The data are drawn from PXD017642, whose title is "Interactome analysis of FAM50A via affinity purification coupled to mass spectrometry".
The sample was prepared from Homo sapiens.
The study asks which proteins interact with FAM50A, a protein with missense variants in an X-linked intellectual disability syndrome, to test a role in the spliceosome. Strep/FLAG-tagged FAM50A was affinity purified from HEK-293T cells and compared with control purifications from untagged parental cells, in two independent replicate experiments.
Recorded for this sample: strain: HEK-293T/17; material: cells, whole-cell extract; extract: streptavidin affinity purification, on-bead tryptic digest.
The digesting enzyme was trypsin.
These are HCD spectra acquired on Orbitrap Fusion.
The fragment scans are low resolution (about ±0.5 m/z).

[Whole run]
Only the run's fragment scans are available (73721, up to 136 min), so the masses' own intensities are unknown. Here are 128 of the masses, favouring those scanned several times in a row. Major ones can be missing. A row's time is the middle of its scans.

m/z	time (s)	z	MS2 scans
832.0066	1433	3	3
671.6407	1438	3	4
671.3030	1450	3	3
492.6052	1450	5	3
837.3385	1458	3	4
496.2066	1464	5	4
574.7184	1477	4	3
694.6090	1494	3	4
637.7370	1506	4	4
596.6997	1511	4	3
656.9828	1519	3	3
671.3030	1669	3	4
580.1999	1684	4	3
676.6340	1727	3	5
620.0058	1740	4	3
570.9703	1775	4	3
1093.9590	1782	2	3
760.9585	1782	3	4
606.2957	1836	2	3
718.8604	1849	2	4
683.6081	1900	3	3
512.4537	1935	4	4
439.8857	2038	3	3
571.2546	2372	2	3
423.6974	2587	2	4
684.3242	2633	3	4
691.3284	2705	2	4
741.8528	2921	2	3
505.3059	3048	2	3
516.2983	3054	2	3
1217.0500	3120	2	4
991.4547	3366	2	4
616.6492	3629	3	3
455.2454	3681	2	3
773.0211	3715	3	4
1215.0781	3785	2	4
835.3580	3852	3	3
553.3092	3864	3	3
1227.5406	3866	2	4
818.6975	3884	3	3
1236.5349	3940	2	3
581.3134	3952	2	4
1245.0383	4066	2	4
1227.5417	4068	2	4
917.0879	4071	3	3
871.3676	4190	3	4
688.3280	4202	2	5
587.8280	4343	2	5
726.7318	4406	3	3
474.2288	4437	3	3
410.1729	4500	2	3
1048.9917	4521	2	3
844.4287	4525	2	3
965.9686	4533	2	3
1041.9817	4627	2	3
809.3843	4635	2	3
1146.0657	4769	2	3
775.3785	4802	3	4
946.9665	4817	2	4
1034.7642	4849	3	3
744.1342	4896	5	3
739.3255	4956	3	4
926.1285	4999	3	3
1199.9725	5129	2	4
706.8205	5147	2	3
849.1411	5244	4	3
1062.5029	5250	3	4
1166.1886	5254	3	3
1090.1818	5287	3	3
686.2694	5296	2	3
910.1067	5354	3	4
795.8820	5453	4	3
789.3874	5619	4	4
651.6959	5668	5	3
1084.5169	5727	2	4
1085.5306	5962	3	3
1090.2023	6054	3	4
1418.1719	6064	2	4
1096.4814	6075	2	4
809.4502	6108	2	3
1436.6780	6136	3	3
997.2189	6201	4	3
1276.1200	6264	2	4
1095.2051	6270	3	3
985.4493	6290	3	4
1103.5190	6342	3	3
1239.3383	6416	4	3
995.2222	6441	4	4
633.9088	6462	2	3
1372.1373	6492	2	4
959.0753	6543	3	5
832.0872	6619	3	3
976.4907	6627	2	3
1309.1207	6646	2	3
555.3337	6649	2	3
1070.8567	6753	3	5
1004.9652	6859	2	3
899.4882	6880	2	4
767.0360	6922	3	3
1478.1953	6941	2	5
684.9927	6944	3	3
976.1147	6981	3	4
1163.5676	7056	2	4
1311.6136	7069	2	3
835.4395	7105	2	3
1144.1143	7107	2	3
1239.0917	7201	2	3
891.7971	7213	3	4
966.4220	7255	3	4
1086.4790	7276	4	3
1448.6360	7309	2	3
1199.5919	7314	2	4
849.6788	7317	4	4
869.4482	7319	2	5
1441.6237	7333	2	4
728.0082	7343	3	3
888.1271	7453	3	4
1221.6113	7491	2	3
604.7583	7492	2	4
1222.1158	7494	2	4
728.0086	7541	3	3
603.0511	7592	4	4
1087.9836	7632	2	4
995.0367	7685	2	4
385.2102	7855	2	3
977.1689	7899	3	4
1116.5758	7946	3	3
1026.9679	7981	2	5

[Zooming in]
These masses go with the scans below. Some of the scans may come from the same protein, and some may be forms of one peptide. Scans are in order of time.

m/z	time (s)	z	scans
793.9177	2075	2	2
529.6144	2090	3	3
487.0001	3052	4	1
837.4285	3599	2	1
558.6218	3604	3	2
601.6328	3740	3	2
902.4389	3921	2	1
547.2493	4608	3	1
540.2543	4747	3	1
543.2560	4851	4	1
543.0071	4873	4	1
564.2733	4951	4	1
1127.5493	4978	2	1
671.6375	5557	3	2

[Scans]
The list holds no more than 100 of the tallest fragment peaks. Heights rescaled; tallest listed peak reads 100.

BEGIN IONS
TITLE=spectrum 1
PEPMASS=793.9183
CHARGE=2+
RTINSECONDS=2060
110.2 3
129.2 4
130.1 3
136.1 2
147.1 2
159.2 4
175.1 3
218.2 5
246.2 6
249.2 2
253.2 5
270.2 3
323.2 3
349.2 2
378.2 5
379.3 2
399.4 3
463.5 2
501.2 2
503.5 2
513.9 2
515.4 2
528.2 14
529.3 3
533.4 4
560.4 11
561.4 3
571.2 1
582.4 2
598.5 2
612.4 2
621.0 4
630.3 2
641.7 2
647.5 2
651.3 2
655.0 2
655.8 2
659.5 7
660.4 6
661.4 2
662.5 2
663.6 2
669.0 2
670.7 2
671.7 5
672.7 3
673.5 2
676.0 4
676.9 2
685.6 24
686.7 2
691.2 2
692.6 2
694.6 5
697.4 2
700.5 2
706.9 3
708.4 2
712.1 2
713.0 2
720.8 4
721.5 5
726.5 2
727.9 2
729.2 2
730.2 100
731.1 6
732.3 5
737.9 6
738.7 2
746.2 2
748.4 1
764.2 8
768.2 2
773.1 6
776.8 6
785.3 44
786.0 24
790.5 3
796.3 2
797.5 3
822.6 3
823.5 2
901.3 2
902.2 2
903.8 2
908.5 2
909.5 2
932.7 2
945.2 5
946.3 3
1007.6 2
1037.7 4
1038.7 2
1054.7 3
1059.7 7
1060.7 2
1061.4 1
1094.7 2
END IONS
Peak assignments: 218.2 y2+; 533.4 y4+; 662.5 y5+; 790.5 y6+; 1059.7 y8+; 270.2 b2+; 528.2 b4+; 797.5 b6+; 1054.7 b8+; 685.6 b10++; 129.2 y1-H2O+; 253.2 b2-NH3+; 1037.7 b8-NH3+; 785.3 p-H2O++; 159.2 imm(W); 529.3 b4+ iso1; 1038.7 b8-NH3+ iso1; 1060.7 y8+ iso1
Sequence: LREELRQEWEAK, 0.99
Protein: Protein FAM50A (FAM50A, Q14320)

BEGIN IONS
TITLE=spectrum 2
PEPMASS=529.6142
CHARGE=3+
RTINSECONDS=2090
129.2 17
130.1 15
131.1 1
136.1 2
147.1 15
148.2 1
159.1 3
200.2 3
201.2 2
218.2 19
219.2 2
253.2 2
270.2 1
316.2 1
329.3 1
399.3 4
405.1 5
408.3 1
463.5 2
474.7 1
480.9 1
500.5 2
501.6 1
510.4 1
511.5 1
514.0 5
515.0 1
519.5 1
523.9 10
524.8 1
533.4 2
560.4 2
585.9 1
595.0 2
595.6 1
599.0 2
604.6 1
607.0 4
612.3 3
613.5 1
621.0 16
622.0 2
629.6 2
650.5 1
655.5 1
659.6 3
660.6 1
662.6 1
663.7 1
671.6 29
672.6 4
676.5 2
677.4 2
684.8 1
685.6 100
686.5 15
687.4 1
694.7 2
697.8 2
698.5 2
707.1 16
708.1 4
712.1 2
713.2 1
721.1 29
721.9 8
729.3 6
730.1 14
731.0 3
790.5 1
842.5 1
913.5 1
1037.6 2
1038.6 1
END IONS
Peak assignments: 147.1 y1+; 218.2 y2+; 595.0 y9++; 659.6 y10++; 621.0 b9++; 685.6 b10++; 721.1 b11++; 129.2 y1-H2O+; 253.2 b2-NH3+; 676.5 b10-H2O++; 523.9 p-H2O+++; 159.1 imm(W)
Sequence: LREELRQEWEAK, 0.99
Protein: Protein FAM50A (FAM50A, Q14320)

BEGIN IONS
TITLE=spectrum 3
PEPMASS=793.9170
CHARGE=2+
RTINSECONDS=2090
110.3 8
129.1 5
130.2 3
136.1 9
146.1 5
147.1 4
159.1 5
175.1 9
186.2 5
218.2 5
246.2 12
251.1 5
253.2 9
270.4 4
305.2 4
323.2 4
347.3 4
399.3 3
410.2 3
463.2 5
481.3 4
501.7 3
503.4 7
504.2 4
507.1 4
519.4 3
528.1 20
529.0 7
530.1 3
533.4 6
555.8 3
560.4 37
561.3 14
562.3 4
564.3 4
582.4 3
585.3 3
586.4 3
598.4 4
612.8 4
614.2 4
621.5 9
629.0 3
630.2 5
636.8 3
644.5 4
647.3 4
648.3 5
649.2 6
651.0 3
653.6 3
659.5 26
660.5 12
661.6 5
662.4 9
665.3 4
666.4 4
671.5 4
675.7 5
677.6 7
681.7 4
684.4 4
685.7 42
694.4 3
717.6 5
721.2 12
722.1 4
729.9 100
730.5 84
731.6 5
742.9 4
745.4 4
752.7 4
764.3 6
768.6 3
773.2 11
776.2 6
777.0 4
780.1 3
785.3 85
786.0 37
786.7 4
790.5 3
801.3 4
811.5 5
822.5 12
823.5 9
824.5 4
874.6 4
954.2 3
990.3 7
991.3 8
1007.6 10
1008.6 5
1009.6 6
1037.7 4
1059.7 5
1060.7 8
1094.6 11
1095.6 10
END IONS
The same neutral mass as scan 2, in a different charge state and at about the same time. The peaks in common include scan 2's b10++, b11++, y2+ and y10++.
Peak assignments: 218.2 y2+; 347.3 y3+; 533.4 y4+; 662.4 y5+; 790.5 y6+; 1059.7 y8+; 659.5 y10++; 399.3 b3+; 685.7 b10++; 721.2 b11++; 129.1 y1-H2O+; 253.2 b2-NH3+; 528.1 b4+ or b8++; 785.3 p-H2O++; 159.1 imm(W)
Sequence: LREELRQEWEAK, 0.99
Protein: Protein FAM50A (FAM50A, Q14320)

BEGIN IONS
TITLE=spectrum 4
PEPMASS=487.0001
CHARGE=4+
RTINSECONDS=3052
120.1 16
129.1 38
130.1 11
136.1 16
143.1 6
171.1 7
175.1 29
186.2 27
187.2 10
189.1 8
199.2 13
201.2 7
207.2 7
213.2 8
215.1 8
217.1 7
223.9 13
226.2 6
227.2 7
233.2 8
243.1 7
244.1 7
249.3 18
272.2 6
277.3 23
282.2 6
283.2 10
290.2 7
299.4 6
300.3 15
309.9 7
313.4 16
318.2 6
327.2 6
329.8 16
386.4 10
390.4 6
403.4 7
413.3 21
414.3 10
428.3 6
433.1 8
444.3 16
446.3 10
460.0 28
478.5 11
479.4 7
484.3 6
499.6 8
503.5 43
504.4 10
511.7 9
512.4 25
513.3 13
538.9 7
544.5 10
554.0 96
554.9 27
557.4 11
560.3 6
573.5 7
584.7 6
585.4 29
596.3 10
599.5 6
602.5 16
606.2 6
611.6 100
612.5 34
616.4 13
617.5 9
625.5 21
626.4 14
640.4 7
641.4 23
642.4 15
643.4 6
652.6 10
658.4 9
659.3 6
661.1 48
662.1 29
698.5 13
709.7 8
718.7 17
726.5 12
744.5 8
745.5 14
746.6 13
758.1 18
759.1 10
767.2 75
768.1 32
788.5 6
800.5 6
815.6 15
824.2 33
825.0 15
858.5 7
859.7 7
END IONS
Peak assignments: 175.1 y1+; 290.2 y2+; 446.3 y3+; 223.9 y3++; 658.4 y5+; 460.0 y7++; 503.5 y8++; 554.0 y9++; 661.1 y11++; 718.7 y12++; 767.2 y13++; 824.2 y14++; 171.1 b2+; 299.4 b3+; 413.3 b4+; 625.5 b6+; 313.4 b6++; 428.3 y3-H2O+; 640.4 y5-H2O+; 641.4 y5-NH3+; 282.2 b3-NH3+; 143.1 a2+; 611.6 y10++ or y16+++; 120.1 imm(F)
Sequence: LGKNPDVDTSFLPDRDR, 0.99
Protein: Protein FAM50A (FAM50A, Q14320) (or a close relative)

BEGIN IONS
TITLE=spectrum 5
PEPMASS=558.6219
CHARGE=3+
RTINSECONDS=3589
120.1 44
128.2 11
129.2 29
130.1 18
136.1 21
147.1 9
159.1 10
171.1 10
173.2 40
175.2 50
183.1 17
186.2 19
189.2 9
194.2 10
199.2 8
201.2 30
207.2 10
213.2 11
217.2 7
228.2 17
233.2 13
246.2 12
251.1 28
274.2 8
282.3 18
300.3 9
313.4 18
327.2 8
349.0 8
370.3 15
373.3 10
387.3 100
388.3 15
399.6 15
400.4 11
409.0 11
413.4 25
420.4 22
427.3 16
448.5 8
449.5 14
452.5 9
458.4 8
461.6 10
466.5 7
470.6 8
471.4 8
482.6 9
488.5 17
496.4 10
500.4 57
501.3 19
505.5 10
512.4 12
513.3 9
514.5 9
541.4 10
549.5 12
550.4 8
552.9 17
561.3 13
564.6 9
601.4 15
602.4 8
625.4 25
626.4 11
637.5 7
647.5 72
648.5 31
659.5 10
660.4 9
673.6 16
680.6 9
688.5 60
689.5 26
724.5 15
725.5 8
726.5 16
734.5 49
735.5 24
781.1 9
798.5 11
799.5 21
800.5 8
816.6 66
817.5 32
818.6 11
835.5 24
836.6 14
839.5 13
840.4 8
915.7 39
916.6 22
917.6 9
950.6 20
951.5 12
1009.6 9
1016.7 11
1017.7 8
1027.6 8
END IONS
Against scan 4, the neutral mass is about 271.13 Da lighter. Shared peaks include scan 4's b2+, b4+, b6+, b6++ and y1+. Moved by the same mass, divided by the ion's charge: that scan's y5+ to 387.3 (y3+ here), y14++ to 688.5 (y12++ here).
Peak assignments: 175.2 y1+; 387.3 y3+; 500.4 y4+; 647.5 y5+; 734.5 y6+; 835.5 y7+; 950.6 y8+; 688.5 y12++; 781.1 y14++; 171.1 b2+; 413.4 b4+; 207.2 b4++; 625.4 b6+; 313.4 b6++; 724.5 b7+; 839.5 b8+; 420.4 b8++; 1027.6 b10+; 514.5 b10++; 282.3 b3-NH3+; 1009.6 b10-H2O+; 120.1 imm(F); 388.3 y3+ iso1; 501.3 y4+ iso1; 626.4 b6+ iso1; 648.5 y5+ iso1; 725.5 b7+ iso1; 735.5 y6+ iso1; 836.6 y7+ iso1; 840.4 b8+ iso1; 951.5 y8+ iso1
Sequence: LGKNPDVDTSFLPDR, 0.99
Protein: Protein FAM50A (FAM50A, Q14320) (or a close relative)

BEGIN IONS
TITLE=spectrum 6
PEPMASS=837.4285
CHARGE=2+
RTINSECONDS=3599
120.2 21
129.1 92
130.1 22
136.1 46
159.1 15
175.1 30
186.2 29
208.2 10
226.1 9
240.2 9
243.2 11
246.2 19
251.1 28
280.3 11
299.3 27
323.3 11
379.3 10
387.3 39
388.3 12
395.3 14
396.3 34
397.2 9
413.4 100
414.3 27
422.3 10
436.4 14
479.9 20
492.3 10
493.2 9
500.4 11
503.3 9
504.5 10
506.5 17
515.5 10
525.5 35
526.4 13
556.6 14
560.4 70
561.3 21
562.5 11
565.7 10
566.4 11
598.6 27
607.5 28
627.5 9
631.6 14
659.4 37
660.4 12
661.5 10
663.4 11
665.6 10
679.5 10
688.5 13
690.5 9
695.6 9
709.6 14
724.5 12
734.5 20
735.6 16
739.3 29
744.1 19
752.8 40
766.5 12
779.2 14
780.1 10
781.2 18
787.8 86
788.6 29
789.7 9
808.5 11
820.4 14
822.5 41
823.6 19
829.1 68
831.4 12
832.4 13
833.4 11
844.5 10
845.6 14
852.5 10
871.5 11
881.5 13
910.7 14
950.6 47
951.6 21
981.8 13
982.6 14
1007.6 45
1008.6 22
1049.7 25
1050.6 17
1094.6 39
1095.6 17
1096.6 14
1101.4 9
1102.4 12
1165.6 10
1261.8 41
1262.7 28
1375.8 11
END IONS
Same neutral mass as scan 5, in a different charge state and at about the same time. Shared peaks include that scan's b7+, y1+, y3+, y4+, y6+, y8+, y12++ and y14++.
Peak assignments: 175.1 y1+; 387.3 y3+; 500.4 y4+; 734.5 y6+; 950.6 y8+; 1049.7 y9+; 525.5 y9++; 1261.8 y11+; 631.6 y11++; 1375.8 y12+; 688.5 y12++; 752.8 y13++; 781.2 y14++; 299.3 b3+; 413.4 b4+; 724.5 b7+; 395.3 b4-H2O+; 396.3 b4-NH3+; 492.3 b5-H2O+; 607.5 b6-H2O+; 822.5 b8-NH3+; 120.2 imm(F); 388.3 y3+ iso1; 397.2 b4-NH3+ iso1; 414.3 b4+ iso1; 823.6 b8-NH3+ iso1; 951.6 y8+ iso1; 1050.6 y9+ iso1; 1262.7 y11+ iso1
Sequence: LGKNPDVDTSFLPDR, 0.99
Protein: Protein FAM50A (FAM50A, Q14320) (or a close relative)

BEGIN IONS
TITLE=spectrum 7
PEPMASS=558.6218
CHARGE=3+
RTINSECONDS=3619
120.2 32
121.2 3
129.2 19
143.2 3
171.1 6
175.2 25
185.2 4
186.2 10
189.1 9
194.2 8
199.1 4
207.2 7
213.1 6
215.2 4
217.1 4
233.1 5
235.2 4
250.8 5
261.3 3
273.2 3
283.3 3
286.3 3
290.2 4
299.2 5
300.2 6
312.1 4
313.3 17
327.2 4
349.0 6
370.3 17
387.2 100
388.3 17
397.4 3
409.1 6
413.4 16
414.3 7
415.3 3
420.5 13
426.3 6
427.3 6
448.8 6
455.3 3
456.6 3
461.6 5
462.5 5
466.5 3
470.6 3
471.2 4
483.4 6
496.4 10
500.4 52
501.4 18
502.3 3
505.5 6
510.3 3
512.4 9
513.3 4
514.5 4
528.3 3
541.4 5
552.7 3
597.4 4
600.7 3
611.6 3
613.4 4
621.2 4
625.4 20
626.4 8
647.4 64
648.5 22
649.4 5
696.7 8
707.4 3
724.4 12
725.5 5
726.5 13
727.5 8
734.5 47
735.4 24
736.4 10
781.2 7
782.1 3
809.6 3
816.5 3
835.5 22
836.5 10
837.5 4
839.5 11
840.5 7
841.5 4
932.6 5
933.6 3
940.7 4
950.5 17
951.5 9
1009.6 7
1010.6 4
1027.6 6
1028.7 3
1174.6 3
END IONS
Same precursor as scan 5. Shared peaks include scan 5's b10+, y1+, y3+, y4+, y5+, y6+, y7+ and y8+.
Peak assignments: 175.2 y1+; 290.2 y2+; 387.2 y3+; 500.4 y4+; 647.4 y5+; 734.5 y6+; 835.5 y7+; 950.5 y8+; 171.1 b2+; 299.2 b3+; 413.4 b4+; 510.3 b5+; 625.4 b6+; 313.3 b6++; 724.4 b7+; 839.5 b8+; 420.5 b8++; 940.7 b9+; 1027.6 b10+; 1174.6 b11+; 273.2 y2-NH3+; 370.3 y3-NH3+; 1009.6 b10-H2O+; 143.2 a2+; 120.2 imm(F); 388.3 y3+ iso1; 501.4 y4+ iso1; 626.4 b6+ iso1; 648.5 y5+ iso1; 725.5 b7+ iso1; 735.4 y6+ iso1; 836.5 y7+ iso1; 840.5 b8+ iso1; 951.5 y8+ iso1; 1028.7 b10+ iso1
Sequence: LGKNPDVDTSFLPDR, 0.99
Protein: Protein FAM50A (FAM50A, Q14320) (or a close relative)

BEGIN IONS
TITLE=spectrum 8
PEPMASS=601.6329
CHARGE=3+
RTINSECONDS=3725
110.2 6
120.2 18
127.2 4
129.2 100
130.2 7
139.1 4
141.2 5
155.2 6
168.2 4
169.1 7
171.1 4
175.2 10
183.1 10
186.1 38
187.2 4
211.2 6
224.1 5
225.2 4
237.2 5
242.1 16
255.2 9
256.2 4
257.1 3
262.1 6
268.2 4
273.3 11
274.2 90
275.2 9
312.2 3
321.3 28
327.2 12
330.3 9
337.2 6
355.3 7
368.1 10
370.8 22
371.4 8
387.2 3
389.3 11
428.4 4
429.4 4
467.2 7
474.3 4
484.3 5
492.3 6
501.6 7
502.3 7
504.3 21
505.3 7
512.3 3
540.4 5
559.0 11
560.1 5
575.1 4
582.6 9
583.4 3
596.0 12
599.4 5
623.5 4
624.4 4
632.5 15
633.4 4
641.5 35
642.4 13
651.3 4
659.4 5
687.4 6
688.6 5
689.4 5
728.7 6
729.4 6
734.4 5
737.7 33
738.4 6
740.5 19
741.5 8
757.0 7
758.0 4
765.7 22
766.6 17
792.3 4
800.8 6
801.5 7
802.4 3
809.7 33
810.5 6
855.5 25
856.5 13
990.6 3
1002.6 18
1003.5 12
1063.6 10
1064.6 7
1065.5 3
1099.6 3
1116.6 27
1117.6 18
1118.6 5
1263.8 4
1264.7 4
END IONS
Peak assignments: 175.2 y1+; 274.2 y2+; 389.3 y3+; 504.3 y4+; 641.5 y5+; 321.3 y5++; 740.5 y6+; 370.8 y6++; 855.5 y7+; 1002.6 y8+; 1116.6 y9+; 559.0 y9++; 1263.8 y10+; 632.5 y10++; 737.7 y12++; 809.7 y14++; 186.1 b2+; 273.3 b3+; 330.3 b4+; 540.4 b6+; 687.4 b7+; 801.5 b8+; 1063.6 b10+; 1099.6 y9-NH3+; 168.2 b2-H2O+; 255.2 b3-H2O+; 312.2 b4-H2O+; 765.7 b14++ or y13++; 596.0 p-H2O+++; 110.2 imm(H); 120.2 imm(F); 505.3 y4+ iso1; 642.4 y5+ iso1; 741.5 y6+ iso1; 802.4 b8+ iso1; 856.5 y7+ iso1; 1003.5 y8+ iso1; 1064.6 b10+ iso1; 1117.6 y9+ iso1
Sequence: GKSGPLFNFDVHDDVR, 0.99
Protein: Protein FAM50A (FAM50A, Q14320)

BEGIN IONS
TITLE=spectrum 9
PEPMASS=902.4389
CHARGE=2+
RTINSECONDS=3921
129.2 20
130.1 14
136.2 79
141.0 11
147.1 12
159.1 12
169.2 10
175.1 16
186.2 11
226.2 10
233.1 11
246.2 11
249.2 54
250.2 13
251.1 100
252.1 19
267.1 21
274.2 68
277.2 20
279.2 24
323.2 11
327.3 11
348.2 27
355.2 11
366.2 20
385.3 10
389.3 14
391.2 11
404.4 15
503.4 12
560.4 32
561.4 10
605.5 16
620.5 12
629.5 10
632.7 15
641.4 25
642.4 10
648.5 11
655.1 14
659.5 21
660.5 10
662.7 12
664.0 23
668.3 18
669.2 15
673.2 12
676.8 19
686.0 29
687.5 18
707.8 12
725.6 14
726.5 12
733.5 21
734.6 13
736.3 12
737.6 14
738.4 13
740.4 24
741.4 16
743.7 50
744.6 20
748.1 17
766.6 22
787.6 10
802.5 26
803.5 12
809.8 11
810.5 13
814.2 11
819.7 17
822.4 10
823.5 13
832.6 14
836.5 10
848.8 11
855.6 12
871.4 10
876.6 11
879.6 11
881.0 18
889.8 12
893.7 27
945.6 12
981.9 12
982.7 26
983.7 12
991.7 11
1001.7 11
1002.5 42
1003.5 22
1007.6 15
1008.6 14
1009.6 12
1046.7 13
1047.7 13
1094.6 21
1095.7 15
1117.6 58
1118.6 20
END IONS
Compared with scan 8, the neutral mass is about 0.99 Da heavier. Shared peaks include that scan's b7+, y1+, y2+, y3+, y5+, y6+, y7+ and y8+.
Peak assignments: 175.1 y1+; 274.2 y2+; 389.3 y3+; 641.4 y5+; 740.4 y6+; 855.6 y7+; 1002.5 y8+; 1117.6 y9+; 186.2 b2+; 687.5 b7+; 802.5 b8+; 169.2 b2-NH3+; 659.5 a7+; 893.7 p-H2O++; 642.4 y5+ iso1; 803.5 b8+ iso1; 1003.5 y8+ iso1; 1118.6 y9+ iso1
Sequence: GKSGPLFN(deam)FDVHDDVR, 0.98
Protein: Protein FAM50A (FAM50A, Q14320)

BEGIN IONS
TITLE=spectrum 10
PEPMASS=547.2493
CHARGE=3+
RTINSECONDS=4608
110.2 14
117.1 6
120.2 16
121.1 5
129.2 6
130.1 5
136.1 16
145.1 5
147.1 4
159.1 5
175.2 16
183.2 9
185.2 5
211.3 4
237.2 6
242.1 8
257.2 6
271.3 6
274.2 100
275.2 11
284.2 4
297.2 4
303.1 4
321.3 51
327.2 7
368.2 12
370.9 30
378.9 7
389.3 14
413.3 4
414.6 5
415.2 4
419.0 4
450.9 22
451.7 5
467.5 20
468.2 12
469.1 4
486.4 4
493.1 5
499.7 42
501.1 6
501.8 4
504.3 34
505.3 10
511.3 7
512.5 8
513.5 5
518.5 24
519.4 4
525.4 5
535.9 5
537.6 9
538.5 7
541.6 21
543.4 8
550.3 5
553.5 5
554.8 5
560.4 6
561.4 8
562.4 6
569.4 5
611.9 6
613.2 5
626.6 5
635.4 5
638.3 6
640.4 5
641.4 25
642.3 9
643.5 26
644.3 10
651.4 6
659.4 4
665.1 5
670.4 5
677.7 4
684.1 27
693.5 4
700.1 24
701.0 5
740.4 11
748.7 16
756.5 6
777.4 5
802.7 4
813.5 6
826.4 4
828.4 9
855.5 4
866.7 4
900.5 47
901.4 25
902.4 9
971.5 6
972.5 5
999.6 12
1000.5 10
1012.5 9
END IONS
Against scan 8, the neutral mass is about 163.15 Da lighter. Shared peaks include scan 8's y1+, y2+, y3+, y4+, y5+, y5++, y6+ and y6++. Shifted by that mass: scan 8's b10+ to 900.5 (b8+ here).
Peak assignments: 175.2 y1+; 274.2 y2+; 389.3 y3+; 504.3 y4+; 641.4 y5+; 321.3 y5++; 740.4 y6+; 370.9 y6++; 643.5 y10++; 700.1 y11++; 748.7 y12++; 499.7 y12+++; 518.5 y13+++; 145.1 b2+; 242.1 b3+; 900.5 b8+; 450.9 b8++; 999.6 b9+; 684.1 b12++; 117.1 a2+; 541.6 p-H2O+++; 110.2 imm(H); 120.2 imm(F); 505.3 y4+ iso1; 642.3 y5+ iso1; 901.4 b8+ iso1
Sequence: SGPLFNFDVHDDVR with a sodium ion in place of a proton (+21.982 Da); the site is not settled, 0.90
Protein: Protein FAM50A (FAM50A, Q14320)

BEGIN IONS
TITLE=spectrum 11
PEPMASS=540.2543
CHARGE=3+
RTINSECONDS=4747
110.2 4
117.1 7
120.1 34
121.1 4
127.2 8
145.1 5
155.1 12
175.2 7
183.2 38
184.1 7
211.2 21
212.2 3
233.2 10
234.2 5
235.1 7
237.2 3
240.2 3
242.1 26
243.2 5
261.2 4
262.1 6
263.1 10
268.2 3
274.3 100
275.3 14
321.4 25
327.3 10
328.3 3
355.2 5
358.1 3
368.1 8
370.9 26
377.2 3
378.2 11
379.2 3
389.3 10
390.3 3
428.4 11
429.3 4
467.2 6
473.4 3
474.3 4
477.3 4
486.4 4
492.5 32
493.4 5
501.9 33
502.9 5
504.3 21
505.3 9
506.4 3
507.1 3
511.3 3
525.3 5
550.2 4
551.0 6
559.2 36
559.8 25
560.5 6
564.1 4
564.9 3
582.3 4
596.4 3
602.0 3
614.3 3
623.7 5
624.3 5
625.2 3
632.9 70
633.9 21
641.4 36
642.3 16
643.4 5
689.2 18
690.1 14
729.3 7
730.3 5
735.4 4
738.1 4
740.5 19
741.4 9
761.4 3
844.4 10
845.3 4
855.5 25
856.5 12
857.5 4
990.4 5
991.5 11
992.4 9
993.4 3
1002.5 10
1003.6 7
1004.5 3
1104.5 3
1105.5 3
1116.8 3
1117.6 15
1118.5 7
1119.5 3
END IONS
Compared with scan 9, the neutral mass is about 185.12 Da lighter. The peaks in common include that scan's y1+, y2+, y3+, y5+, y6+, y7+, y8+ and y9+.
Peak assignments: 175.2 y1+; 274.3 y2+; 389.3 y3+; 504.3 y4+; 641.4 y5+; 321.4 y5++; 740.5 y6+; 370.9 y6++; 855.5 y7+; 428.4 y7++; 1002.5 y8+; 501.9 y8++; 1117.6 y9+; 559.2 y9++; 632.9 y10++; 689.2 y11++; 738.1 y12++; 492.5 y12+++; 145.1 b2+; 242.1 b3+; 355.2 b4+; 127.2 b2-H2O+; 117.1 a2+; 327.3 a4+; 110.2 imm(H); 120.1 imm(F); 390.3 y3+ iso1; 505.3 y4+ iso1; 642.3 y5+ iso1; 741.4 y6+ iso1; 856.5 y7+ iso1; 1003.6 y8+ iso1; 1118.5 y9+ iso1
Sequence: SGPLFN(deam)FDVHDDVR, 0.90
Protein: Protein FAM50A (FAM50A, Q14320)

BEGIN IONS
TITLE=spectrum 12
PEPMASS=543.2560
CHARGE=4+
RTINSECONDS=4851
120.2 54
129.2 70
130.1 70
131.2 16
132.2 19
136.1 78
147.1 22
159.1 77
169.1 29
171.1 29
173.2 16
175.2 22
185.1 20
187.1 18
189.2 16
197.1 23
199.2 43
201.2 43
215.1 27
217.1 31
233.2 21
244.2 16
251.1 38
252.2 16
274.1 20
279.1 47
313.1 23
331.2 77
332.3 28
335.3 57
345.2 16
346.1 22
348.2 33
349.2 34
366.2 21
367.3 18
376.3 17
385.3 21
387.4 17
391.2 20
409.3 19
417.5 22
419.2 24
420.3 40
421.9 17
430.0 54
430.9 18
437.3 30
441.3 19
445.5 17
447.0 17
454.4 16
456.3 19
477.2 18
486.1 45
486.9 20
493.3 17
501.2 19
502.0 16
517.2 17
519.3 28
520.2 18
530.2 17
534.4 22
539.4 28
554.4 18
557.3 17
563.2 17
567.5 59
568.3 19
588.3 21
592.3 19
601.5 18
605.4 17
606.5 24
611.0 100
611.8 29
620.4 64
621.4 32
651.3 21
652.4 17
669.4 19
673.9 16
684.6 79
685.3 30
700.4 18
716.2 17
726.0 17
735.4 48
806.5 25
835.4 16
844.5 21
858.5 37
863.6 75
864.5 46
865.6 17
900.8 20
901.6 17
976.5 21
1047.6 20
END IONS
Peak assignments: 175.2 y1+; 331.2 y2+; 669.4 y6+; 335.3 y6++; 567.5 y9++; 611.0 y10++; 684.6 y11++; 217.1 b2+; 346.1 b3+; 588.3 b5+; 120.2 imm(F); 136.1 imm(Y); 159.1 imm(W)
Sequence: SEEIEITFSYWDGSGHRR at M+1, 0.99
Protein: Protein FAM50A (FAM50A, Q14320)

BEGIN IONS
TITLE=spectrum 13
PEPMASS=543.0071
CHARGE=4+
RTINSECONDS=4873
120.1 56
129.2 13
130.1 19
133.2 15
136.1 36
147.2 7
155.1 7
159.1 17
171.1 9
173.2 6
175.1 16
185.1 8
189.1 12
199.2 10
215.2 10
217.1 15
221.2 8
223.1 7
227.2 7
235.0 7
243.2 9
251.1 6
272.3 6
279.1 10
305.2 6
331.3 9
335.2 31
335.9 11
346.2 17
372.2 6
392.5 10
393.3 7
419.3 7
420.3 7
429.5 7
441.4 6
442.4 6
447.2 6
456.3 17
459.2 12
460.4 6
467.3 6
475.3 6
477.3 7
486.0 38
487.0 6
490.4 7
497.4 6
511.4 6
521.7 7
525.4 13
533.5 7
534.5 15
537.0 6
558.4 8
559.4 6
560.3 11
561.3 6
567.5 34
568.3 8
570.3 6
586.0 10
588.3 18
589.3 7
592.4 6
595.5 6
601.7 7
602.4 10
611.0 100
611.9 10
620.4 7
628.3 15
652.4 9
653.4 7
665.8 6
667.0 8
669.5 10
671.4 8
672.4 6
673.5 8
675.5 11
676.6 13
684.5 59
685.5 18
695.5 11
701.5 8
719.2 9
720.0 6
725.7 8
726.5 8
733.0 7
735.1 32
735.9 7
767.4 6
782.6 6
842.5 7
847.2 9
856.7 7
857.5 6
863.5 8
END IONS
Peak assignments: 175.1 y1+; 331.3 y2+; 525.4 y4+; 669.5 y6+; 335.2 y6++; 486.0 y8++; 567.5 y9++; 611.0 y10++; 684.5 y11++; 735.1 y12++; 217.1 b2+; 346.2 b3+; 459.2 b4+; 588.3 b5+; 701.5 b6+; 652.4 y6-NH3+; 767.4 y7-NH3+; 199.2 b2-H2O+; 570.3 b5-H2O+; 189.1 a2+; 560.3 a5+; 120.1 imm(F); 136.1 imm(Y); 159.1 imm(W); 589.3 b5+ iso1
Sequence: SEEIEITFSYWDGSGHRR, 0.99
Protein: Protein FAM50A (FAM50A, Q14320)

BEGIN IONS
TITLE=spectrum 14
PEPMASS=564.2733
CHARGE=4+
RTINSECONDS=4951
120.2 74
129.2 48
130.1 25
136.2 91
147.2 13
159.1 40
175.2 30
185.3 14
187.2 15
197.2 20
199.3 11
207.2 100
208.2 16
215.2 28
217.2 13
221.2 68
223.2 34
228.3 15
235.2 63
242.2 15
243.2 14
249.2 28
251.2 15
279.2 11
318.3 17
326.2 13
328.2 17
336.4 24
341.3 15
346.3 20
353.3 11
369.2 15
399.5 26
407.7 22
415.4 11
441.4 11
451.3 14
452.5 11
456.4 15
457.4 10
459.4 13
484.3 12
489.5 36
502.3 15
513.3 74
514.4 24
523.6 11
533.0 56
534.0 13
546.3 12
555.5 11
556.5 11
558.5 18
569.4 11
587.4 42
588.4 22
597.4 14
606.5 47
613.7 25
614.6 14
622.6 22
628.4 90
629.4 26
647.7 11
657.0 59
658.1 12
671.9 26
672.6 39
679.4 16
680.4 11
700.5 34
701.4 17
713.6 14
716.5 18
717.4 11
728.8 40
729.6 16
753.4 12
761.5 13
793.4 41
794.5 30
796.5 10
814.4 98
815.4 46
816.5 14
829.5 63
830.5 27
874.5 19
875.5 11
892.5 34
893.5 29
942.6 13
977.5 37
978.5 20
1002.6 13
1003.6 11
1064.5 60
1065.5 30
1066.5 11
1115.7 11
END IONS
Peak assignments: 175.2 y1+; 369.2 y3+; 185.3 y3++; 456.4 y4+; 513.3 y5+; 628.4 y6+; 814.4 y7+; 977.5 y8+; 489.5 y8++; 1064.5 y9+; 533.0 y9++; 606.5 y10++; 657.0 y11++; 713.6 y12++; 242.2 b2+; 587.4 b5+; 700.5 b6+; 829.5 b7+; 415.4 b7++; 942.6 b8+; 569.4 b5-H2O+; 120.2 imm(F); 136.2 imm(Y); 159.1 imm(W); 514.4 y5+ iso1; 629.4 y6+ iso1; 701.4 b6+ iso1; 815.4 y7+ iso1; 830.5 b7+ iso1; 978.5 y8+ iso1; 1065.5 y9+ iso1
Sequence: IKSEEIEITFSYWDGSGHR, 0.99
Protein: Protein FAM50A (FAM50A, Q14320)

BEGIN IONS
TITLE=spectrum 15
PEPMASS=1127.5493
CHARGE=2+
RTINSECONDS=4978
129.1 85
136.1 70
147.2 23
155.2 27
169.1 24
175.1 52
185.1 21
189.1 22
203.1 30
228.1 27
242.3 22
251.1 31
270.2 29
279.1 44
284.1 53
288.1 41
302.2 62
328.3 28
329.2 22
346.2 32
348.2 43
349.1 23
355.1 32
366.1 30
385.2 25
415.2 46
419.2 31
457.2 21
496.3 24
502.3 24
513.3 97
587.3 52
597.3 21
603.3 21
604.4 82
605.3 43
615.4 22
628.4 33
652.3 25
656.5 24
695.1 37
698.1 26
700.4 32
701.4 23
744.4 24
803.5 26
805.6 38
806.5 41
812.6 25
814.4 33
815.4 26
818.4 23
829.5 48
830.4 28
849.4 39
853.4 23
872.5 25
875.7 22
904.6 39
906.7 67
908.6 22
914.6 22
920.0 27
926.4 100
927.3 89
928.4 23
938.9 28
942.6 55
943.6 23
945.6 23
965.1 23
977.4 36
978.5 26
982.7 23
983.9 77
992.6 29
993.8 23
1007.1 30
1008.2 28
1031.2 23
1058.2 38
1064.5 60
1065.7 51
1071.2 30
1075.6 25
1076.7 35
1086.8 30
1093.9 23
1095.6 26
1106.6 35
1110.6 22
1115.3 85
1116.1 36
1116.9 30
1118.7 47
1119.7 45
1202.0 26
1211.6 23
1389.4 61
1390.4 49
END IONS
The same neutral mass as scan 14, at another charge and at about the same time. Recurring here: scan 14's b7+, b8+, y1+, y5+, y6+, y7+, y8+ and y9+.
Peak assignments: 175.1 y1+; 513.3 y5+; 628.4 y6+; 814.4 y7+; 977.4 y8+; 1064.5 y9+; 1211.6 y10+; 1007.1 y17++; 1071.2 y18++; 242.3 b2+; 587.3 b5+; 700.4 b6+; 829.5 b7+; 942.6 b8+; 496.3 y5-NH3+; 914.6 a8+; 1118.7 p-H2O++; 136.1 imm(Y); 830.4 b7+ iso1; 943.6 b8+ iso1; 978.5 y8+ iso1
Sequence: IKSEEIEITFSYWDGSGHR, 0.90
Protein: Protein FAM50A (FAM50A, Q14320)

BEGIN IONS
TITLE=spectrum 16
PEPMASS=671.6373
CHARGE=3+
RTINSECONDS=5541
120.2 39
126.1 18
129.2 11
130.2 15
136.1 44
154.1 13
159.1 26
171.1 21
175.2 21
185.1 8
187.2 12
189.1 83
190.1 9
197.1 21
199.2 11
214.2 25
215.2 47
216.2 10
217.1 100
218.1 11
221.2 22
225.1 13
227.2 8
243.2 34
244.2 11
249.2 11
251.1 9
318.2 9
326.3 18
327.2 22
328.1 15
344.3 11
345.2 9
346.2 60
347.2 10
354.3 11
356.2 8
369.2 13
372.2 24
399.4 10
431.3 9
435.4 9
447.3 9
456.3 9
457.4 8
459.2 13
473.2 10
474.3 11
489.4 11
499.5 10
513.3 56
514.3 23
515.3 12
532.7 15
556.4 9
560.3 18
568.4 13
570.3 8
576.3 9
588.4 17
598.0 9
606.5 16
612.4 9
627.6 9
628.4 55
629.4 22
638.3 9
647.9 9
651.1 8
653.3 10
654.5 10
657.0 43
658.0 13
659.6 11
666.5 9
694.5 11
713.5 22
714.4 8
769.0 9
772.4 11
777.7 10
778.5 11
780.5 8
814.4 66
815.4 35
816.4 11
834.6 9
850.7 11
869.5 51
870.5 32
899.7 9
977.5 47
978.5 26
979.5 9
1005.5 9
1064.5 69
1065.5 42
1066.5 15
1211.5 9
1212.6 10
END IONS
Relative to scan 13, the neutral mass is about 156.11 Da lighter. Shared peaks include scan 13's b2+, b3+, b4+, b5+ and y1+. Moved by the same mass, divided by the ion's charge: that scan's y4+ to 369.2 (y3+ here), y6+ to 513.3 (y5+ here), y9++ to 489.4 (y8++ here), y11++ to 606.5 (y10++ here), y12++ to 657.0 (y11++ here).
Peak assignments: 175.2 y1+; 369.2 y3+; 456.3 y4+; 513.3 y5+; 628.4 y6+; 814.4 y7+; 977.5 y8+; 489.4 y8++; 1064.5 y9+; 1211.5 y10+; 606.5 y10++; 657.0 y11++; 713.5 y12++; 834.6 y14++; 217.1 b2+; 346.2 b3+; 459.2 b4+; 588.4 b5+; 199.2 b2-H2O+; 189.1 a2+; 318.2 a3+; 431.3 a4+; 560.3 a5+; 120.2 imm(F); 136.1 imm(Y); 159.1 imm(W); 514.3 y5+ iso1; 629.4 y6+ iso1; 815.4 y7+ iso1; 978.5 y8+ iso1; 1065.5 y9+ iso1
Sequence: SEEIEITFSYWDGSGHR, 0.99
Protein: Protein FAM50A (FAM50A, Q14320)

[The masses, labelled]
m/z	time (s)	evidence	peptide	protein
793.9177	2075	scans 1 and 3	LREELRQEWEAK	FAM50A
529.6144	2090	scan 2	LREELRQEWEAK	FAM50A
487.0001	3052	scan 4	LGKNPDVDTSFLPDRDR	FAM50A (or a close relative)
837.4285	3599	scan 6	LGKNPDVDTSFLPDR	FAM50A (or a close relative)
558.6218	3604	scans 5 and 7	LGKNPDVDTSFLPDR	FAM50A (or a close relative)
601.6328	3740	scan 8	GKSGPLFNFDVHDDVR	FAM50A
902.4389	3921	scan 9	GKSGPLFN(deam)FDVHDDVR	FAM50A
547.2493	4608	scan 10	SGPLFNFDVHDDVR with a sodium ion in place of a proton (+21.982 Da); the site is not settled	FAM50A
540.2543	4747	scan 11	SGPLFN(deam)FDVHDDVR	FAM50A
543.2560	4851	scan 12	SEEIEITFSYWDGSGHRR at M+1	FAM50A
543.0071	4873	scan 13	SEEIEITFSYWDGSGHRR	FAM50A
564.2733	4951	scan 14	IKSEEIEITFSYWDGSGHR	FAM50A
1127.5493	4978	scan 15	IKSEEIEITFSYWDGSGHR	FAM50A
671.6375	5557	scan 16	SEEIEITFSYWDGSGHR	FAM50A

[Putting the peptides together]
- Scans 1, 2, 3, 4, 5, 6, 7, 8, 9, 10, 11, 12, 13, 14, 15 and 16: 8 peptides of Protein FAM50A (FAM50A, Q14320). These scans cover residues 156-172, 179-190, 194-213 and 274-289 of its 339 residues. 2 of the peptides could also come from a close relative.